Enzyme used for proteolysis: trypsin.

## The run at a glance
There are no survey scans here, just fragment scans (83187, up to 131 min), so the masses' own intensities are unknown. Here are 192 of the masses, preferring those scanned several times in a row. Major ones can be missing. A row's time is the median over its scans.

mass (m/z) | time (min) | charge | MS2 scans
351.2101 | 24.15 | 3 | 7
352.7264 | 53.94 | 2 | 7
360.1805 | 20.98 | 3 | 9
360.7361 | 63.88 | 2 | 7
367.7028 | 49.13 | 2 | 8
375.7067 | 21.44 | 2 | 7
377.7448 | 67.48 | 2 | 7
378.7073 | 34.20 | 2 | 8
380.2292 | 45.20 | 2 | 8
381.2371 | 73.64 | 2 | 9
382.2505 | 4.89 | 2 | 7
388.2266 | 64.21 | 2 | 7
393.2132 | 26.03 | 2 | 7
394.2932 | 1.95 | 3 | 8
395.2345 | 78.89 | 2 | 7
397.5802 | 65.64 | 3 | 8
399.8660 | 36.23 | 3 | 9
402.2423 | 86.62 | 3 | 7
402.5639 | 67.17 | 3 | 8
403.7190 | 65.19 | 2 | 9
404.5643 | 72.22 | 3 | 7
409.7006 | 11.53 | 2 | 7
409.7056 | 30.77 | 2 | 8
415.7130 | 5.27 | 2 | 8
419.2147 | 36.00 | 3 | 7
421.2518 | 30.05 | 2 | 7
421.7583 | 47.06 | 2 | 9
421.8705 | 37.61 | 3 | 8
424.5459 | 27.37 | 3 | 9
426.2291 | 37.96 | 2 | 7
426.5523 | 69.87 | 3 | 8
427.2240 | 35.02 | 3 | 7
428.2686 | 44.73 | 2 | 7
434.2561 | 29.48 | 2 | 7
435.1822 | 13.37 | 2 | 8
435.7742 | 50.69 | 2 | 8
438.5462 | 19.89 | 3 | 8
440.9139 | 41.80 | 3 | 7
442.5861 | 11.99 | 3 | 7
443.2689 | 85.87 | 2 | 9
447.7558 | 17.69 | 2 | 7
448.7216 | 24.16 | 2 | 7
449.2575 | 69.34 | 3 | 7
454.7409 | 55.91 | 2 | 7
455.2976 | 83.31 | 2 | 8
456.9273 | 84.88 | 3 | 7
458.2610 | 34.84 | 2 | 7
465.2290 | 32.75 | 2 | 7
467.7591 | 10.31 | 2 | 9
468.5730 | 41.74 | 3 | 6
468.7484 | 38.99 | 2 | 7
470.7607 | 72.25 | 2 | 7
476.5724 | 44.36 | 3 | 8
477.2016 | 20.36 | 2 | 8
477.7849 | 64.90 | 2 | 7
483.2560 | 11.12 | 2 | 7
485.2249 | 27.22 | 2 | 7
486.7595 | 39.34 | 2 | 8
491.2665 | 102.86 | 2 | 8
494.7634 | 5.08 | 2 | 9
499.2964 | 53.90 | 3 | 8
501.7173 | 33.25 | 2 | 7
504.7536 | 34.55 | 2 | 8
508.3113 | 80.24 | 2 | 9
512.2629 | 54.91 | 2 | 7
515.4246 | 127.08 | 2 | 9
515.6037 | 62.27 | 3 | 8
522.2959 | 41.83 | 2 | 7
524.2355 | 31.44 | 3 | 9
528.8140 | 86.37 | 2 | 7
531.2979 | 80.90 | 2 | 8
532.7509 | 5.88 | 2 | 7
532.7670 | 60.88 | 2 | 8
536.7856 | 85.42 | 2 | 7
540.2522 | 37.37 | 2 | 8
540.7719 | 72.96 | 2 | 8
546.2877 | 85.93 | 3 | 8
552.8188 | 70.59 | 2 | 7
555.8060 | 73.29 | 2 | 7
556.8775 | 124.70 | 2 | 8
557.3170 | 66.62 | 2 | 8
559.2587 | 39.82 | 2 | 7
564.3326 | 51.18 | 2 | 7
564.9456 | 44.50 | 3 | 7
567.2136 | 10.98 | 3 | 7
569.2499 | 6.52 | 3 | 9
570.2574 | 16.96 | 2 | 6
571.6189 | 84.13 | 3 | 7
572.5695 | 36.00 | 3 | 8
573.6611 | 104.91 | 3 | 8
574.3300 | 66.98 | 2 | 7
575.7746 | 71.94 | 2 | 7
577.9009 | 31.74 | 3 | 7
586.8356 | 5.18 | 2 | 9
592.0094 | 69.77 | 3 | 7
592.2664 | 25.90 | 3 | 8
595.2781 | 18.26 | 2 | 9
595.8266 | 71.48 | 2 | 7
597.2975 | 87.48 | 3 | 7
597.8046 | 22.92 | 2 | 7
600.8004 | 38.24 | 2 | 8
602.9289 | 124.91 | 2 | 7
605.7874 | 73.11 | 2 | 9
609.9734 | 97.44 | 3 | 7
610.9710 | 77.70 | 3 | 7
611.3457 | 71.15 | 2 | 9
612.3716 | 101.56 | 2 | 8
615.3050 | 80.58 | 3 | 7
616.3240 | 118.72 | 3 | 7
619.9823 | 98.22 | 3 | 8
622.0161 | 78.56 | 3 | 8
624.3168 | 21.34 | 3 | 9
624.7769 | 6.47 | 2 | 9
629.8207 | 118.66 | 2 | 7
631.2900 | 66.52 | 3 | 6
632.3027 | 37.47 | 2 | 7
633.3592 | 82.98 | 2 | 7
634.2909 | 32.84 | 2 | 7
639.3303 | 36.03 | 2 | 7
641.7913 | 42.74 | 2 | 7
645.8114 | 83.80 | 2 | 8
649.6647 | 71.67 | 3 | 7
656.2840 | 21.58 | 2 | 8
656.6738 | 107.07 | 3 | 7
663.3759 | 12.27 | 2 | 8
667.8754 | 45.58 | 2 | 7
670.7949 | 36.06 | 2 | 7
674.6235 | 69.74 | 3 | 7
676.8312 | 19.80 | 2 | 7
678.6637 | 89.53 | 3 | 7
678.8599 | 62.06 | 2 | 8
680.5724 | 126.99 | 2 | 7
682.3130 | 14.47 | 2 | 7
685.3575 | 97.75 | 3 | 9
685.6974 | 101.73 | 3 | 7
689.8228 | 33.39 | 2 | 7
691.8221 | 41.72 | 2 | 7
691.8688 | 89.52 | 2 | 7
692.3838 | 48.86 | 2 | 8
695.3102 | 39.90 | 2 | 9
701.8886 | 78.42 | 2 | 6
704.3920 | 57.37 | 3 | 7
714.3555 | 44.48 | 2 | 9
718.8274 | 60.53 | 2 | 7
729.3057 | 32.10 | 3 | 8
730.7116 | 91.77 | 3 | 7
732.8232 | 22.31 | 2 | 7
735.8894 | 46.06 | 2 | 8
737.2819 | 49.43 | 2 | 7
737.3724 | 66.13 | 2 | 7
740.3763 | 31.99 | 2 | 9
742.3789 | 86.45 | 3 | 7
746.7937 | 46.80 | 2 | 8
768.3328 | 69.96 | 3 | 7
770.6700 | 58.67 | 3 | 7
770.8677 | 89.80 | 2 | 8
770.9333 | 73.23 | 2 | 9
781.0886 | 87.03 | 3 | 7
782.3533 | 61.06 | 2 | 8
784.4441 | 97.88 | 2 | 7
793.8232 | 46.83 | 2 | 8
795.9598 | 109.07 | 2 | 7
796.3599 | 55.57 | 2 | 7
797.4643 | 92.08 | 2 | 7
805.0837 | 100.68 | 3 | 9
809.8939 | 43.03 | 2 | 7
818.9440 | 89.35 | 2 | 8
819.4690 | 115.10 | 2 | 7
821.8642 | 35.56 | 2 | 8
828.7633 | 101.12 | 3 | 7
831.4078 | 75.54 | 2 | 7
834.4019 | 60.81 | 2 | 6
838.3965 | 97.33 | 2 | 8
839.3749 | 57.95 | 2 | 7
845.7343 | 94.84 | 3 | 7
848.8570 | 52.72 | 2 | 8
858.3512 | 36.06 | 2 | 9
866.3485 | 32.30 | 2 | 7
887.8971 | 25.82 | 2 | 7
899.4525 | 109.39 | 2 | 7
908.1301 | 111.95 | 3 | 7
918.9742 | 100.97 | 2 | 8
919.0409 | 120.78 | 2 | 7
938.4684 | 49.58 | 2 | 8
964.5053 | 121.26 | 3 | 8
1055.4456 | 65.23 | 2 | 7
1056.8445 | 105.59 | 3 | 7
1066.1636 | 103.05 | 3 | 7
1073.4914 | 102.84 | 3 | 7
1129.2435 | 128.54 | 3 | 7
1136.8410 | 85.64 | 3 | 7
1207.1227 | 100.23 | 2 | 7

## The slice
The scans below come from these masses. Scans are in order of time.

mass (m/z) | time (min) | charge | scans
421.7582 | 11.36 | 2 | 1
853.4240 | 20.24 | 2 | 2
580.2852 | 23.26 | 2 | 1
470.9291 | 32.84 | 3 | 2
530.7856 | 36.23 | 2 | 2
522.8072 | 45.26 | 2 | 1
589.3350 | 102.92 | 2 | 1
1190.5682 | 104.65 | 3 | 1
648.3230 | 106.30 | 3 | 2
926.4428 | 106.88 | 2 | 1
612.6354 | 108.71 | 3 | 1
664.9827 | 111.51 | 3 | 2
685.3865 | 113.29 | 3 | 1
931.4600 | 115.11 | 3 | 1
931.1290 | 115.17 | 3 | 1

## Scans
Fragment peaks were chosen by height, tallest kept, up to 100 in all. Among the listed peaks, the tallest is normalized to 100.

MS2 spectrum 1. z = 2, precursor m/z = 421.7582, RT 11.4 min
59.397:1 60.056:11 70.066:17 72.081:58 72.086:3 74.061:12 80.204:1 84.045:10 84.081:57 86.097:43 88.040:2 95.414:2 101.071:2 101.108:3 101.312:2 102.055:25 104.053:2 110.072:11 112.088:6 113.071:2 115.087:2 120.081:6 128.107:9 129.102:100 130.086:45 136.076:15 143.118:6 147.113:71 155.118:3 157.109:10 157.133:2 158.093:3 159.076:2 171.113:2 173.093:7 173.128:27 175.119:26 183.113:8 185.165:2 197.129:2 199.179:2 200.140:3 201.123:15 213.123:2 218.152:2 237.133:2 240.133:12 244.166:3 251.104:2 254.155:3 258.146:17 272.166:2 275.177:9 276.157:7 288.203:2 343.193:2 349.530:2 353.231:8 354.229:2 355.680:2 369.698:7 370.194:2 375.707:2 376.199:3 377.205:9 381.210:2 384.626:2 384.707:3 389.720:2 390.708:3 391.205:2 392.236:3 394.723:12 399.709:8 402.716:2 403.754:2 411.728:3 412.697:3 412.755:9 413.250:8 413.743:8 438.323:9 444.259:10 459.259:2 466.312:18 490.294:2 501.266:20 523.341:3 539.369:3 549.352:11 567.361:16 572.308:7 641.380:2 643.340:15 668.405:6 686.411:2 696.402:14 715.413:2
Peptide call: unknown

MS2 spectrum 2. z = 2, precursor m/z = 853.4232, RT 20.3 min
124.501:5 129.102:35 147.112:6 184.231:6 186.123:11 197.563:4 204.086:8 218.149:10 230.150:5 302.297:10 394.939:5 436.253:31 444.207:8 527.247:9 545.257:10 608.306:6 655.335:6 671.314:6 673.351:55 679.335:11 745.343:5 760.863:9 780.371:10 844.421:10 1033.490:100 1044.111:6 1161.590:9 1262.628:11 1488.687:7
Peptide call: GKEETKPQEAGDAFAK (secure)
Ions assigned: 129.102 y1-H2O+; 147.112 y1+; 186.123 b2+; 218.149 y2+; 230.150 TK internal; 436.253 y4+; 444.207 b4+; 527.247 b5-H2O+; 545.257 b5+; 608.306 y6+; 655.335 b6-H2O+; 671.314 b13++; 673.351 b6+; 679.335 y7+; 760.863 y14++; 780.371 b15++; 844.421 p-H2O++; 1033.490 y10+; 1161.590 y11+; 1262.628 y12+; 1488.687 b14+

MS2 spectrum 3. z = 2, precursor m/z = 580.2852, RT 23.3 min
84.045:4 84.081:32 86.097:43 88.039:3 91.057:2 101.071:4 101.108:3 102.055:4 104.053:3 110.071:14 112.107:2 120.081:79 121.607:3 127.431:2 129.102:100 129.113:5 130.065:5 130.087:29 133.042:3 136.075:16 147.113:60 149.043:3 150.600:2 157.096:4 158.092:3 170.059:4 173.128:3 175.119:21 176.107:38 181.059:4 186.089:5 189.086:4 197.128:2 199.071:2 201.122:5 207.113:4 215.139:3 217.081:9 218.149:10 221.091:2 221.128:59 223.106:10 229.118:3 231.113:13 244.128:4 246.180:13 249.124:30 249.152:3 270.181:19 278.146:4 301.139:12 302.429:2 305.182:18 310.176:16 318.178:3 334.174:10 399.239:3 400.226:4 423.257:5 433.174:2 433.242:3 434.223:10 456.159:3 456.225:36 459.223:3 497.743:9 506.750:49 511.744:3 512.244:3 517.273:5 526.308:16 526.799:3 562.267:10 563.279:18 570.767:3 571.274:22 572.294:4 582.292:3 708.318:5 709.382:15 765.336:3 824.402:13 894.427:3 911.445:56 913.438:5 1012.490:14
Peptide call: FTSDKFESAK (secure)
Ions assigned: 84.045 E-H2O immonium; 84.081 K-NH3 immonium; 88.039 D immonium; 101.108 K immonium; 102.055 E immonium; 120.081 F immonium; 129.102 y1-H2O+; 130.087 y1-NH3+; 147.113 y1+; 189.086 TS internal; 199.071 ES-H2O internal; 201.122 y2-NH3+; 217.081 ES internal; 218.149 y2+; 221.128 a2+; 231.113 b2-H2O+; 244.128 DK internal; 249.124 b2+; 305.182 y3+; 433.174 b4-H2O+; 434.223 y4+; 456.225 y8++; 497.743 y9-H2O++; 506.750 y9++; 563.279 y5-H2O+; 571.274 p-H2O++; 709.382 y6+; 824.402 y7+; 894.427 y8-NH3+; 911.445 y8+; 1012.490 y9+

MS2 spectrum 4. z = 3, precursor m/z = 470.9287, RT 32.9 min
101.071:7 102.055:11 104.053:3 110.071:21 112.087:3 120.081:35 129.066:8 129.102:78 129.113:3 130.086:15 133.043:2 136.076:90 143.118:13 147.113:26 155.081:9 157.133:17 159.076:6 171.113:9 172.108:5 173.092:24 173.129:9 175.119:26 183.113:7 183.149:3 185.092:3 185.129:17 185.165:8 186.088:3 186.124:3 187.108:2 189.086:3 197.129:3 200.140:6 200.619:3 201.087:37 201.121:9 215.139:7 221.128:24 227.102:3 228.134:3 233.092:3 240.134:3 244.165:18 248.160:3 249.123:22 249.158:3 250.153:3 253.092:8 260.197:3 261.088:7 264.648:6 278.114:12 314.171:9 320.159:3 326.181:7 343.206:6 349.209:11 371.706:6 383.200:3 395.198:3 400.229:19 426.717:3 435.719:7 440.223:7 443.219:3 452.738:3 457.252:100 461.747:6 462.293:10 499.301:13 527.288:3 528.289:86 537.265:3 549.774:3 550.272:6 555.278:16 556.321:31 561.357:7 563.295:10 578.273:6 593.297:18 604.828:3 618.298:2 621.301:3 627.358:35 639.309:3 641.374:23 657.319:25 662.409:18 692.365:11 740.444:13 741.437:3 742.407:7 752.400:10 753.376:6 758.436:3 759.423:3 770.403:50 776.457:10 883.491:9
Peptide call: KSPEGTGIIAGGPAR (secure)
Ions assigned: 102.055 E immonium; 112.087 R-NH3 immonium; 129.113 R immonium; 172.108 y3++; 175.119 y1+; 186.088 AGG internal; 200.619 y4++; 264.648 y6++; 320.159 b7-H2O++; 326.181 y3-NH3+; 343.206 y3+; 383.200 y4-NH3+; 400.229 y4+; 440.223 y5-NH3+; 457.252 y5+; 528.289 y6+; 555.278 PEGTGI internal; 639.309 b7-H2O+; 641.374 y7+; 657.319 b7+; 742.407 a8+; 752.400 b8-H2O+; 753.376 b8-NH3+; 770.403 b8+; 883.491 b9+

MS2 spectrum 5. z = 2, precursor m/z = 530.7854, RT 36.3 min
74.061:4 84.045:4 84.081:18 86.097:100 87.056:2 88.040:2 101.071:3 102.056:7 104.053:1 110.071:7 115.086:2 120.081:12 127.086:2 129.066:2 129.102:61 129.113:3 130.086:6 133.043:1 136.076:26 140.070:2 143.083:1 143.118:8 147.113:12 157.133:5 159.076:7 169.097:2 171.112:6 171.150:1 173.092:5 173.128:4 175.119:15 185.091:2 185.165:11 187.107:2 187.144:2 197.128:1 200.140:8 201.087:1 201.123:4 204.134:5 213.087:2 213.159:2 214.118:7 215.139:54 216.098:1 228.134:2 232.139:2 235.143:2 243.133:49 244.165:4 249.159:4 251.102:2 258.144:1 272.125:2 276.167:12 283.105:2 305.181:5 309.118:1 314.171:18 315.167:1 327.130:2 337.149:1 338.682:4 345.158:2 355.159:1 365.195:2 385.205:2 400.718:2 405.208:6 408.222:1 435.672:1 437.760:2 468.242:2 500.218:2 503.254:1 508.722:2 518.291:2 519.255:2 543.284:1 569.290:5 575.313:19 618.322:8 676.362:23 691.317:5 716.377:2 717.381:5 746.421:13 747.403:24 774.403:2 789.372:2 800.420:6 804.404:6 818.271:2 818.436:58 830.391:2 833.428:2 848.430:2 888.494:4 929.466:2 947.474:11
Peptide call: IEAATGIETR (secure)
Ions assigned: 74.061 T immonium; 84.045 E-H2O immonium; 86.097 L/I immonium; 102.056 E immonium; 115.086 AA-CO internal; 129.113 R immonium; 143.083 AA internal; 143.118 GI-CO internal; 159.076 TG internal; 171.112 GI internal; 173.092 AT internal; 175.119 y1+; 201.087 EA internal; 215.139 a2+; 243.133 b2+; 272.125 EAA internal; 276.167 y2+; 314.171 b3+; 338.682 y6++; 365.195 y7-H2O++; 385.205 b4+; 400.718 y8-H2O++; 405.208 y3+; 468.242 b5-H2O+; 518.291 y4+; 575.313 y5+; 676.362 y6+; 747.403 y7+; 800.420 y8-H2O+; 818.436 y8+; 929.466 y9-H2O+; 947.474 y9+

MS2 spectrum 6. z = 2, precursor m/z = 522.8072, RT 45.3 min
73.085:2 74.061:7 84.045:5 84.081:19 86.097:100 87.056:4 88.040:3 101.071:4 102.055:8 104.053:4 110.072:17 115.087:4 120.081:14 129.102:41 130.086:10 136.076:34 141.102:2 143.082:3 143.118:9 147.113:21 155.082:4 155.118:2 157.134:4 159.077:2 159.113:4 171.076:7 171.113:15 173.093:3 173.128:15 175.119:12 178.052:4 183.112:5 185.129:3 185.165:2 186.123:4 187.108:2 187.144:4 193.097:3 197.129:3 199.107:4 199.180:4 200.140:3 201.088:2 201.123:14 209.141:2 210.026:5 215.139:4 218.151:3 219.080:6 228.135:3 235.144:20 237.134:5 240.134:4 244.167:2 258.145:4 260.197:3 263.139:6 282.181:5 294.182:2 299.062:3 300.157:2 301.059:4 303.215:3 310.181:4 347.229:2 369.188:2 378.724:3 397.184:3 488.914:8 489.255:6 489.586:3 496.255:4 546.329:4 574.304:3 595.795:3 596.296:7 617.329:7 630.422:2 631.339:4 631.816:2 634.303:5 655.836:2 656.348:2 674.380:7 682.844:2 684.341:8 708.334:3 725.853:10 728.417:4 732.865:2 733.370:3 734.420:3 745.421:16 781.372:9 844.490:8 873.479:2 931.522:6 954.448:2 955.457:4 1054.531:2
Peptide call: LSVAQAQSLK (secure)
Ions assigned: 84.045 Q-NH3 immonium; 84.081 K-NH3 immonium; 86.097 L/I immonium; 101.071 Q immonium; 129.102 y1-H2O+; 130.086 y1-NH3+; 147.113 y1+; 173.128 a2+; 183.112 b2-H2O+; 201.123 b2+; 240.134 SVA-H2O internal; 258.145 SVA internal; 260.197 y2+; 282.181 b3-H2O+; 347.229 y3+; 546.329 y5+; 674.380 y6+; 745.421 y7+; 844.490 y8+; 931.522 y9+

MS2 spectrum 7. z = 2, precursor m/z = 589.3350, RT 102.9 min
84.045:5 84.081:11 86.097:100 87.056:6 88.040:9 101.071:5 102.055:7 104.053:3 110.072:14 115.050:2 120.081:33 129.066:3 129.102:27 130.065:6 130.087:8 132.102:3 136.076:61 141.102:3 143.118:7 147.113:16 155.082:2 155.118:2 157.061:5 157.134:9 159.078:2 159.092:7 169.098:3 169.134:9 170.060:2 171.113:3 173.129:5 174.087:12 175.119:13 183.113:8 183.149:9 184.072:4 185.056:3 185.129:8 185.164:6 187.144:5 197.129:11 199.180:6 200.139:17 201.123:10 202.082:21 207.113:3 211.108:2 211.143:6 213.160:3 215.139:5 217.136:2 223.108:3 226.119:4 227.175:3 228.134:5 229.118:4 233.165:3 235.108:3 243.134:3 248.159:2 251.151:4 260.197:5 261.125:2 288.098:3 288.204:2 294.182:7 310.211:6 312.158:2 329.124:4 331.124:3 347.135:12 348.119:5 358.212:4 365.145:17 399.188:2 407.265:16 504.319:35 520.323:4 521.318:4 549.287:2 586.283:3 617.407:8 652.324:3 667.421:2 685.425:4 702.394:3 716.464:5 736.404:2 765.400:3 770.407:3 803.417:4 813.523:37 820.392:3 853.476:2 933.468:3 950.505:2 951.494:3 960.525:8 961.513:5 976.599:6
Peptide call: NSYPVLPIFK (secure)
Ions assigned: 84.081 K-NH3 immonium; 86.097 L/I immonium; 87.056 a1+; 120.081 F immonium; 129.102 y1-H2O+; 130.087 y1-NH3+; 136.076 Y immonium; 147.113 y1+; 169.134 PV-CO internal; 174.087 a2+; 183.149 LP-CO internal; 184.072 b2-H2O+; 185.056 b2-NH3+; 185.164 VL-CO internal; 197.129 PV internal; 202.082 b2+; 211.143 LP internal; 213.160 VL internal; 261.125 YP internal; 294.182 y2+; 310.211 PVL internal; 347.135 b3-H2O+; 348.119 b3-NH3+; 358.212 PIF internal; 365.145 b3+; 407.265 y3+; 504.319 y4+; 617.407 y5+; 667.421 PVLPIF internal; 716.464 y6+; 813.523 y7+

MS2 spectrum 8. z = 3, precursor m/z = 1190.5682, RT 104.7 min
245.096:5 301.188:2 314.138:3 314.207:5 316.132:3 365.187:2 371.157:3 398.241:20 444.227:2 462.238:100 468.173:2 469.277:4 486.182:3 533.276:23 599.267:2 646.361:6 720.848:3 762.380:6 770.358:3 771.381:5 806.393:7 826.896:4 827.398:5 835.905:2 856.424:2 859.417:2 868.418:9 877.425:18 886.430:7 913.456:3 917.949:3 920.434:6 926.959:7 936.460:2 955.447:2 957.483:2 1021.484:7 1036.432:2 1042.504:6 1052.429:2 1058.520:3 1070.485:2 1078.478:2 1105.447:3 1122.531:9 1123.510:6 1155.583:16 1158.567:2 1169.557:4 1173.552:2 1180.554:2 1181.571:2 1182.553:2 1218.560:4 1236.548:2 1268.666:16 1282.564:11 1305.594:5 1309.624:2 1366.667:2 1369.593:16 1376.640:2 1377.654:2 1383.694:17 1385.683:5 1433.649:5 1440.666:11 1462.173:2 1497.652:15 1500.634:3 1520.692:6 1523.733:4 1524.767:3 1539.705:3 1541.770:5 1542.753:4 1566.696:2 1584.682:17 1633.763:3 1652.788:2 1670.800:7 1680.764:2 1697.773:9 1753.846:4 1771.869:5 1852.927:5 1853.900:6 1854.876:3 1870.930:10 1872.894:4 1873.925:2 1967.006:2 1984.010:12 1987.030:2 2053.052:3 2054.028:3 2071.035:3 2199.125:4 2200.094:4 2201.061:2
Peptide call: TIVFNTNHDILDGTETVISGASC(cam)TTNC(cam)LAPM(ox)AK isolated at M+2 (secure)
Ions assigned: 245.096 PM(ox) internal; 301.188 y3-CH4SO+; 314.207 b3+; 316.132 APM(ox) internal; 365.187 y3+; 398.241 y4-CH4SO+; 444.227 y4-H2O+; 462.238 y4+; 469.277 y5-CH4SO+; 533.276 y5+; 646.361 y6+; 762.380 b14-H2O++; 771.381 b14++; 806.393 y7+; 826.896 b15-H2O++; 827.398 b15-NH3++; 835.905 b15++; 877.425 b16-H2O++; 886.430 b16++; 920.434 y8+; 926.959 b17-H2O++; 957.483 y9-CH4SO+; 1021.484 y9+; 1042.504 b9+; 1122.531 y10+; 1155.583 b10+; 1218.560 y11-CH4SO+; 1268.666 b11+; 1282.564 y11+; 1305.594 y12-CH4SO+; 1366.667 b12-NH3+; 1369.593 y12+; 1376.640 y13-CH4SO+; 1377.654 y13-CH4SO+ 13C; 1383.694 b12+; 1433.649 y14-CH4SO+; 1497.652 y14+; 1520.692 y15-CH4SO+; 1541.770 b14+; 1584.682 y15+; 1633.763 y16-CH4SO+; 1652.788 b15-H2O+; 1670.800 b15+; 1697.773 y16+; 1753.846 b16-H2O+; 1771.869 b16+; 1852.927 b17-H2O+; 1853.900 b17-NH3+; 1870.930 b17+; 1984.010 b18+; 2054.028 b19-NH3+; 2071.035 b19+

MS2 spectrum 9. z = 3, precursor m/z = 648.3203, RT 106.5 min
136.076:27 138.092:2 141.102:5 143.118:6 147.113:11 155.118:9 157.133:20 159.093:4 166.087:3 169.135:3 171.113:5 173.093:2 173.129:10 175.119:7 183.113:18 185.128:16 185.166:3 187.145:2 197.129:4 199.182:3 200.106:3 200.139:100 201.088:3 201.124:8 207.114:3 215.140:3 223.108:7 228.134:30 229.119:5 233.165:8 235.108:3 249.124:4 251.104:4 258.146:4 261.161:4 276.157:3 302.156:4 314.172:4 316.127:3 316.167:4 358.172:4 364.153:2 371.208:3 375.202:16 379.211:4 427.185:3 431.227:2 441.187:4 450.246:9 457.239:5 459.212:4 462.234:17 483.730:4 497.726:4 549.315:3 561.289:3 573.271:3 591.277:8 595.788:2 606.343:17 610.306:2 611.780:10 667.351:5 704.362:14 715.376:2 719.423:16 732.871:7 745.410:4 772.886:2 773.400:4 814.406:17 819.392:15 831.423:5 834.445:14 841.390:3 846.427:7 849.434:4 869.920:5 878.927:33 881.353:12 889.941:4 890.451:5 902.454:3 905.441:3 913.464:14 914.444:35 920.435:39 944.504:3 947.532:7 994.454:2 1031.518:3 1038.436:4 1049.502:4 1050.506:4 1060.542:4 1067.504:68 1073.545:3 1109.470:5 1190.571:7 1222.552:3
Peptide call: YSFDLDKEAQAIEDAVK isolated at M+1 (probable)
Ions assigned: 136.076 Y immonium; 147.113 y1+; 223.108 a2+; 251.104 b2+; 561.289 y5+; 715.376 y13++; 745.410 y7+; 772.886 y14++; 846.427 y15++; 889.941 y16++; 890.451 y16++ 13C; 944.504 y9+; 1073.545 y10+

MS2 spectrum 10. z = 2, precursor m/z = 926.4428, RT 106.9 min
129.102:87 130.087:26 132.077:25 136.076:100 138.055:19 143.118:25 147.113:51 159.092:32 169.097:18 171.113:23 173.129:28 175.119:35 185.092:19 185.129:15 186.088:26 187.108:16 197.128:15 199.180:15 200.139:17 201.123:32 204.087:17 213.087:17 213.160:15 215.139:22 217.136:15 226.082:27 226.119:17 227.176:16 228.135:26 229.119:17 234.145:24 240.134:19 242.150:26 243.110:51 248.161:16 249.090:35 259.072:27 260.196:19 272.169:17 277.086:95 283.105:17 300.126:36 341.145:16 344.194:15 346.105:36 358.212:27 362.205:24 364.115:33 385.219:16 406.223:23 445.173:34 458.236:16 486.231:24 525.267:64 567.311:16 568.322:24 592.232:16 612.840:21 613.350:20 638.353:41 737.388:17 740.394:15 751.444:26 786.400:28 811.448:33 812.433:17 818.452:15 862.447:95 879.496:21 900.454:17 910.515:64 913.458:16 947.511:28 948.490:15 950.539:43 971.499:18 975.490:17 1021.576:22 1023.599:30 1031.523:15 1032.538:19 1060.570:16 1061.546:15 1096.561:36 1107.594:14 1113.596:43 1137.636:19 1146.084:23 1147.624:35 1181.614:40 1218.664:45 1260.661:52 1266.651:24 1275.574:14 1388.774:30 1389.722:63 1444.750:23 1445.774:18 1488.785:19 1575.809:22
Peptide call: M(ox)ESVEFYAQLLYQSK (secure)
Ions assigned: 129.102 y1-H2O+; 130.087 y1-NH3+; 136.076 Y immonium; 147.113 y1+; 213.087 b2-CH4SO+; 234.145 y2+; 249.090 a2+; 259.072 b2-H2O+; 277.086 b2+; 344.194 y3-H2O+; 346.105 b3-H2O+; 362.205 y3+; 364.115 b3+; 445.173 b4-H2O+; 525.267 y4+; 592.232 b5+; 638.353 y5+; 751.444 y6+; 879.496 y7+; 950.539 y8+; 1096.561 y9-NH3+; 1113.596 y9+; 1260.661 y10+; 1389.722 y11+; 1488.785 y12+; 1575.809 y13+

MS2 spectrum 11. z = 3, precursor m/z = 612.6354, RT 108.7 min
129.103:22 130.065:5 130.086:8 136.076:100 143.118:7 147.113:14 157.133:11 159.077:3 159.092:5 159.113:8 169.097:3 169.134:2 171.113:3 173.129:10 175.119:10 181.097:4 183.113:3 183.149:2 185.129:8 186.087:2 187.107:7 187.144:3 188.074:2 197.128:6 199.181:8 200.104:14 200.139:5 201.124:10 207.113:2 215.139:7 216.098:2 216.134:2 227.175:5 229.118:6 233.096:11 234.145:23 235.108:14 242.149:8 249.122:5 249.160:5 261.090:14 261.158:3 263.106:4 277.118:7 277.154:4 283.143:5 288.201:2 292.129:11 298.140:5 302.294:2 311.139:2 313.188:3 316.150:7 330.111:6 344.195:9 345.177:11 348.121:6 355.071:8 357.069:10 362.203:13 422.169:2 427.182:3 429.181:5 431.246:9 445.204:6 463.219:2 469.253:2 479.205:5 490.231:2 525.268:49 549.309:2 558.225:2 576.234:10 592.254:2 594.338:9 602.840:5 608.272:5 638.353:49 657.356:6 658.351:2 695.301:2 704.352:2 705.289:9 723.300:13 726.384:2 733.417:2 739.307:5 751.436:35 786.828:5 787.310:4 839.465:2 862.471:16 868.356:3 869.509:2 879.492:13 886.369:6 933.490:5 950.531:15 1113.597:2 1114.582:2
Relative to scan 10, this peptide measures about 15.99 Da lighter. Shared peaks include scan 10's y2+, y3+, y4+, y5+, y6+, y7+, y8+ and y9+. Shifted by that mass: that scan's b3+ to 348.121, b5+ to 576.234.
Peptide call: MESVEFYAQLLYQSK (secure)
Ions assigned: 129.103 y1-H2O+; 130.086 y1-NH3+; 136.076 Y immonium; 147.113 y1+; 159.113 SV-CO internal; 169.097 SV-H2O internal; 187.107 SV internal; 199.181 LL-CO internal; 200.104 AQ internal; 201.124 VE-CO internal; 207.113 YA-CO internal; 216.098 QS internal; 216.134 y2-H2O+; 227.175 LL internal; 229.118 VE internal; 233.096 a2+; 234.145 y2+; 235.108 YA internal; 242.149 QL internal; 249.122 EF-CO internal; 249.160 LY-CO internal; 261.090 b2+; 277.118 EF internal; 277.154 LY internal; 283.143 FY-CO internal; 292.129 YQ internal; 298.140 ESV-H2O internal; 311.139 FY internal; 313.188 AQL internal; 316.150 ESV internal; 330.111 b3-H2O+; 344.195 y3-H2O+; 345.177 y3-NH3+; 348.121 b3+; 362.203 y3+; 429.181 b4-H2O+; 431.246 y7-H2O++; 463.219 SVEF internal; 525.268 y4+; 558.225 b5-H2O+; 576.234 b5+; 638.353 y5+; 705.289 b6-H2O+; 723.300 b6+; 733.417 y6-H2O+; 751.436 y6+; 862.471 y7-NH3+; 868.356 b7-H2O+; 879.492 y7+; 886.369 b7+; 950.531 y8+; 1113.597 y9+

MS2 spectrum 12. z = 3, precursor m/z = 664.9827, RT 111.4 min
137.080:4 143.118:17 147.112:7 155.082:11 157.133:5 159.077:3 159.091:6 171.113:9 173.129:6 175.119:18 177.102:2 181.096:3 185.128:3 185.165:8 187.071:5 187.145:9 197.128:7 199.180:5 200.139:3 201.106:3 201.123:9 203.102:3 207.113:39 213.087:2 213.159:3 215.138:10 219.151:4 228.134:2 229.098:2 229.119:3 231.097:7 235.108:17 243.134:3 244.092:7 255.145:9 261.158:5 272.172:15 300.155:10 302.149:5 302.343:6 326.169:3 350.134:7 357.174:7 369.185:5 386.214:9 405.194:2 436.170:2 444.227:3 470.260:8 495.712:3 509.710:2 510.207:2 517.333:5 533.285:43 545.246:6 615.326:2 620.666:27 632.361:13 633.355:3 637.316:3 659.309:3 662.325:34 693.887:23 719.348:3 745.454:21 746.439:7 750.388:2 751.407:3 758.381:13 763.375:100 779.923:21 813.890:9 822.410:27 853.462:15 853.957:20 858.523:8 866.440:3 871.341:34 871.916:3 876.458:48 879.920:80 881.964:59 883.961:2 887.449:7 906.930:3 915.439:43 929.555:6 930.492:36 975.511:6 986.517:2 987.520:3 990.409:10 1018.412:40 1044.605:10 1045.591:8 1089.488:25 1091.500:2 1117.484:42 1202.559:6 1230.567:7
Peptide call: YADQEIEFVITEFNPR with a sodium ion in place of a proton (+21.982 Da) (unlocalised) (probable)
Ions assigned: 159.077 AD-CO internal; 175.119 y1+; 185.165 VI-CO internal; 187.071 AD internal; 187.145 IT-CO internal; 197.128 IT-H2O internal; 203.102 TE-CO internal; 207.113 a2+; 213.087 TE-H2O internal; 213.159 VI internal; 215.138 IT internal; 231.097 TE internal; 235.108 b2+; 243.134 EI internal; 244.092 DQ internal; 255.145 y2-NH3+; 272.172 y2+; 350.134 b3+; 369.185 y3-NH3+; 386.214 y3+; 533.285 y4+; 637.316 y10++; 659.309 p-NH3+++; 662.325 y5+; 758.381 y12++; 763.375 y6+; 813.890 y13-NH3++; 822.410 y13++; 871.341 b7+; 876.458 y7+; 879.920 y14++; 906.930 y15-NH3++; 915.439 y15++; 1018.412 b8+; 1089.488 a9+; 1117.484 b9+; 1230.567 b10+

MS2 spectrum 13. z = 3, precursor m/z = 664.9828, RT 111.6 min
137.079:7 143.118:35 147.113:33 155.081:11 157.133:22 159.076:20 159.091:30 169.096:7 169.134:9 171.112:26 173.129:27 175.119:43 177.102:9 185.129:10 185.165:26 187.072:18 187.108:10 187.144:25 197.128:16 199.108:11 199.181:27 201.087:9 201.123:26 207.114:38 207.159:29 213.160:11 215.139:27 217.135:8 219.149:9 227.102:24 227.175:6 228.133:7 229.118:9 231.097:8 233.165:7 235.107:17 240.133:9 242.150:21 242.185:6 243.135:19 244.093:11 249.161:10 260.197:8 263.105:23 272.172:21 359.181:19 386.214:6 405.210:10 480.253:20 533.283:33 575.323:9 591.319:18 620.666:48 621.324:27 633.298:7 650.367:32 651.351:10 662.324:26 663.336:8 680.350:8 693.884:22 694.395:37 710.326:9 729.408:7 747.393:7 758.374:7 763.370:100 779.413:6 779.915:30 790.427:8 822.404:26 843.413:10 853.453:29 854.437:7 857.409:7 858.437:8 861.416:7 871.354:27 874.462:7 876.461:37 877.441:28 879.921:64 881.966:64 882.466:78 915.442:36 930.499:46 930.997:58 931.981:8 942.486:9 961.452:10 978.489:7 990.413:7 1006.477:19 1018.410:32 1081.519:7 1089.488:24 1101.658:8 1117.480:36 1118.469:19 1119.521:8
Same precursor as scan 12 and at about the same time. A modification may sit on another residue here, which would move the fragments between the two sites. Shared peaks include that scan's y4+, y5+, y6+, y7+, y12++, y13++, y14++ and y15++.
Peptide call: YADQEIEFVITEFNPR with a sodium ion in place of a proton (+21.982 Da); the site is not settled (probable)
Ions assigned: 175.119 y1+; 207.114 a2+; 235.107 b2+; 272.172 y2+; 386.214 y3+; 533.283 y4+; 662.324 y5+; 758.374 y12++; 763.370 y6+; 822.404 y13++; 858.437 y7-H2O+; 871.354 b7+; 876.461 y7+; 879.921 y14++; 915.442 y15++; 990.413 a8+; 1018.410 b8+; 1089.488 a9+; 1117.480 b9+

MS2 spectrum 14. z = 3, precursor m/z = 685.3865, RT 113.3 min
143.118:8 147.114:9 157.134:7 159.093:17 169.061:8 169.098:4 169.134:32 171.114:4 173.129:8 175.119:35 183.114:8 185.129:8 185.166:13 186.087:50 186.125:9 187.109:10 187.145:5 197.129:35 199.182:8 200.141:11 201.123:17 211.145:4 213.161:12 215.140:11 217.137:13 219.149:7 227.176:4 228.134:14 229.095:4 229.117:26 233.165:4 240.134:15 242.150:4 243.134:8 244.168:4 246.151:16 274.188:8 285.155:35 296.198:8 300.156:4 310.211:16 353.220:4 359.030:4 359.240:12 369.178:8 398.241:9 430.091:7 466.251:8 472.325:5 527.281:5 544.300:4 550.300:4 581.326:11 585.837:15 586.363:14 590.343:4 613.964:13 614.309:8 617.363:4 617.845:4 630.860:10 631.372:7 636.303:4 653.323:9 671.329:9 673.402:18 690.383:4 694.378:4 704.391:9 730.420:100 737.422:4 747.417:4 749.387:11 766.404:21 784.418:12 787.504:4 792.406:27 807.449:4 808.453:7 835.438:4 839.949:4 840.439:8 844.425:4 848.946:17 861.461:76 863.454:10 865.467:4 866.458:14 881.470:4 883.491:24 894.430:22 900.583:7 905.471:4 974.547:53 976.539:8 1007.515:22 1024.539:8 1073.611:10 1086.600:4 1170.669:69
Peptide call: ANVLEGSIVPVLMGSNILAR isolated at M+1 (secure)
Ions assigned: 157.134 LA-CO internal; 169.061 b2-NH3+; 169.134 VP-CO internal; 173.129 SI-CO internal; 175.119 y1+; 183.114 SI-H2O internal; 185.129 LA internal; 185.166 VL-CO internal; 186.087 b2+; 197.129 VP internal; 199.182 IL-CO internal; 200.141 NI-CO internal; 201.123 SI internal; 213.161 VL internal; 215.140 LE-CO internal; 227.176 IL internal; 228.134 NI internal; 243.134 LE internal; 285.155 b3+; 296.198 VPV internal; 300.156 LEG internal; 310.211 IVP internal; 359.240 y3+; 398.241 b4+; 472.325 y4+; 527.281 b5+; 585.837 y11++; 586.363 y5+; 653.323 b7-H2O+; 671.329 b7+; 673.402 y6+; 730.420 y7+; 766.404 b8-H2O+; 784.418 b8+; 861.461 y8+; 866.458 b9-NH3+; 883.491 b9+; 974.547 y9+; 1073.611 y10+; 1170.669 y11+

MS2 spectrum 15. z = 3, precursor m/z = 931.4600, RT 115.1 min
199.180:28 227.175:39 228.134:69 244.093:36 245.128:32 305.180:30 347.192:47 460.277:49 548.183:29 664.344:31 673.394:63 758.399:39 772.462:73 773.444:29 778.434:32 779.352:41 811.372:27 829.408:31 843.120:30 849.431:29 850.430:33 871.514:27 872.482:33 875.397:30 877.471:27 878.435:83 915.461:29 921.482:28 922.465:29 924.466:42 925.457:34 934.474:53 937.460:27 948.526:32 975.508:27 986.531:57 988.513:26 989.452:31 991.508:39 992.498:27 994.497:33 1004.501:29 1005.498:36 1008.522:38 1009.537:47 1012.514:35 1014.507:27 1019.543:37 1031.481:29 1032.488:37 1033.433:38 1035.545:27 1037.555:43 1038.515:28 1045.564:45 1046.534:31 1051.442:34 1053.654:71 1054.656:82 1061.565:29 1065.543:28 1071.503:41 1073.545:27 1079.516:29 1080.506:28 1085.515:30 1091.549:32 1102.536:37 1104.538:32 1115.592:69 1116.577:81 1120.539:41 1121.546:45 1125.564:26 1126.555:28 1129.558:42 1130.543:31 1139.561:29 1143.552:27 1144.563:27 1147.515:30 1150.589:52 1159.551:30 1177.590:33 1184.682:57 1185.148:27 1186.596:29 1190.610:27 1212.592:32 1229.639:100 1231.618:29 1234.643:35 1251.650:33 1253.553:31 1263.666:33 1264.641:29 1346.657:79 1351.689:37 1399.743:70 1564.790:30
Peptide call: ASMPGM(ox)MDTILN(deam)LGLNEDVVNVLAEK isolated at M+1 (outside chance) / ASMPGMM(ox)DTILNLGLNEDVVNVLAEK isolated at M+2 (outside chance) / ASMP(ox)GMMDTILNLGLNEDVVNVLAEK isolated at M+2 (outside chance) / ASMPGM(ox)MDTILNLGLNEDVVNVLAEK isolated at M+2 (outside chance)
Ions assigned (best match): 347.192 y3+; 460.277 y4+; 673.394 y6+; 772.462 y7+; 871.514 y8+; 878.435 y24+++; 925.457 p-NH3+++; 1033.433 b10-H2O+; 1035.545 y19++; 1051.442 b10+; 1115.592 y10+; 1212.592 y11-NH3+; 1229.639 y11+; 1251.650 y23++; 1399.743 y13+

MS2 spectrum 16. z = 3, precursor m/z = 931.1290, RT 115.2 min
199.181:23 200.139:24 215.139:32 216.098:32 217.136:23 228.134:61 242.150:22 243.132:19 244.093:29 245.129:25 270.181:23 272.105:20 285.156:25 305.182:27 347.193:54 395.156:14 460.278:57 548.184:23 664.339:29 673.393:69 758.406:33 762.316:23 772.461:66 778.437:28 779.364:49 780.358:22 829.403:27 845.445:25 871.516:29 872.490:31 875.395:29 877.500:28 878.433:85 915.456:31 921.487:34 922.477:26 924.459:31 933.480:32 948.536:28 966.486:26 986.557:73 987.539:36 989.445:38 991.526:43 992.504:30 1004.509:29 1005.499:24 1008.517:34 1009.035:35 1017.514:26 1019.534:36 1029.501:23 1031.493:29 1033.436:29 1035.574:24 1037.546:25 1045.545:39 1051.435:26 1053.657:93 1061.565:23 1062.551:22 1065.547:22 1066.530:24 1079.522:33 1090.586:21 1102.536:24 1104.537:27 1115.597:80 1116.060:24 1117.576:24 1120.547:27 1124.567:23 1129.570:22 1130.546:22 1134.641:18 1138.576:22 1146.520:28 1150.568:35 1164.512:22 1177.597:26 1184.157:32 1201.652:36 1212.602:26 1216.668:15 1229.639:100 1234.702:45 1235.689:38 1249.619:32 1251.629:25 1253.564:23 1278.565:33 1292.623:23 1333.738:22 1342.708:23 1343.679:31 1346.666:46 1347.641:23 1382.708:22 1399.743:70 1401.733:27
Peptide call: ASMPGMM(ox)DTILNLGLNEDVVNVLAEK isolated at M+1 (uncertain) / ASMP(ox)GMMDTILNLGLNEDVVNVLAEK isolated at M+1 (outside chance) / ASMPGM(ox)MDTILNLGLNEDVVNVLAEK isolated at M+1 (outside chance)
Positional isomers that this scan does not fully resolve.
Ions assigned (best match): 272.105 b3-H2O+; 285.156 NLG internal; 347.193 y3+; 460.278 y4+; 548.184 PGMM(ox)D internal; 673.393 y6+; 772.461 y7+; 871.516 y8+; 986.557 y9+; 1051.435 b10+; 1115.597 y10+; 1146.520 b11-H2O+; 1164.512 b11+; 1212.602 y11-NH3+; 1229.639 y11+; 1278.565 b12+; 1342.708 y12+; 1382.708 y13-NH3+; 1399.743 y13+

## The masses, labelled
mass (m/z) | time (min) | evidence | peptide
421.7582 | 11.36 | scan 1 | unknown
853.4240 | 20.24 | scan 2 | GKEETKPQEAGDAFAK
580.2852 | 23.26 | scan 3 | FTSDKFESAK
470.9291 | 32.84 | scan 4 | KSPEGTGIIAGGPAR
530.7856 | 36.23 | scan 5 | IEAATGIETR
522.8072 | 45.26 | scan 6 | LSVAQAQSLK
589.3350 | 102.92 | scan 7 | NSYPVLPIFK
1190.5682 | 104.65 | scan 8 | TIVFNTNHDILDGTETVISGASC(cam)TTNC(cam)LAPM(ox)AK isolated at M+2
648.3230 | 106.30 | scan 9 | YSFDLDKEAQAIEDAVK isolated at M+1
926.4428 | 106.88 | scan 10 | M(ox)ESVEFYAQLLYQSK
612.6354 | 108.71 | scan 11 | MESVEFYAQLLYQSK
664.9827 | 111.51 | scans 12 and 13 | YADQEIEFVITEFNPR and a sodium ion in place of a proton (+21.982 Da), position not fixed by the fragments
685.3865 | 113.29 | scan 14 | ANVLEGSIVPVLMGSNILAR isolated at M+1
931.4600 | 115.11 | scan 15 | ASMPGM(ox)MDTILN(deam)LGLNEDVVNVLAEK isolated at M+1 (only a guess)
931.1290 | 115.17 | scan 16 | ASMPGMM(ox)DTILNLGLNEDVVNVLAEK isolated at M+1 (site uncertain)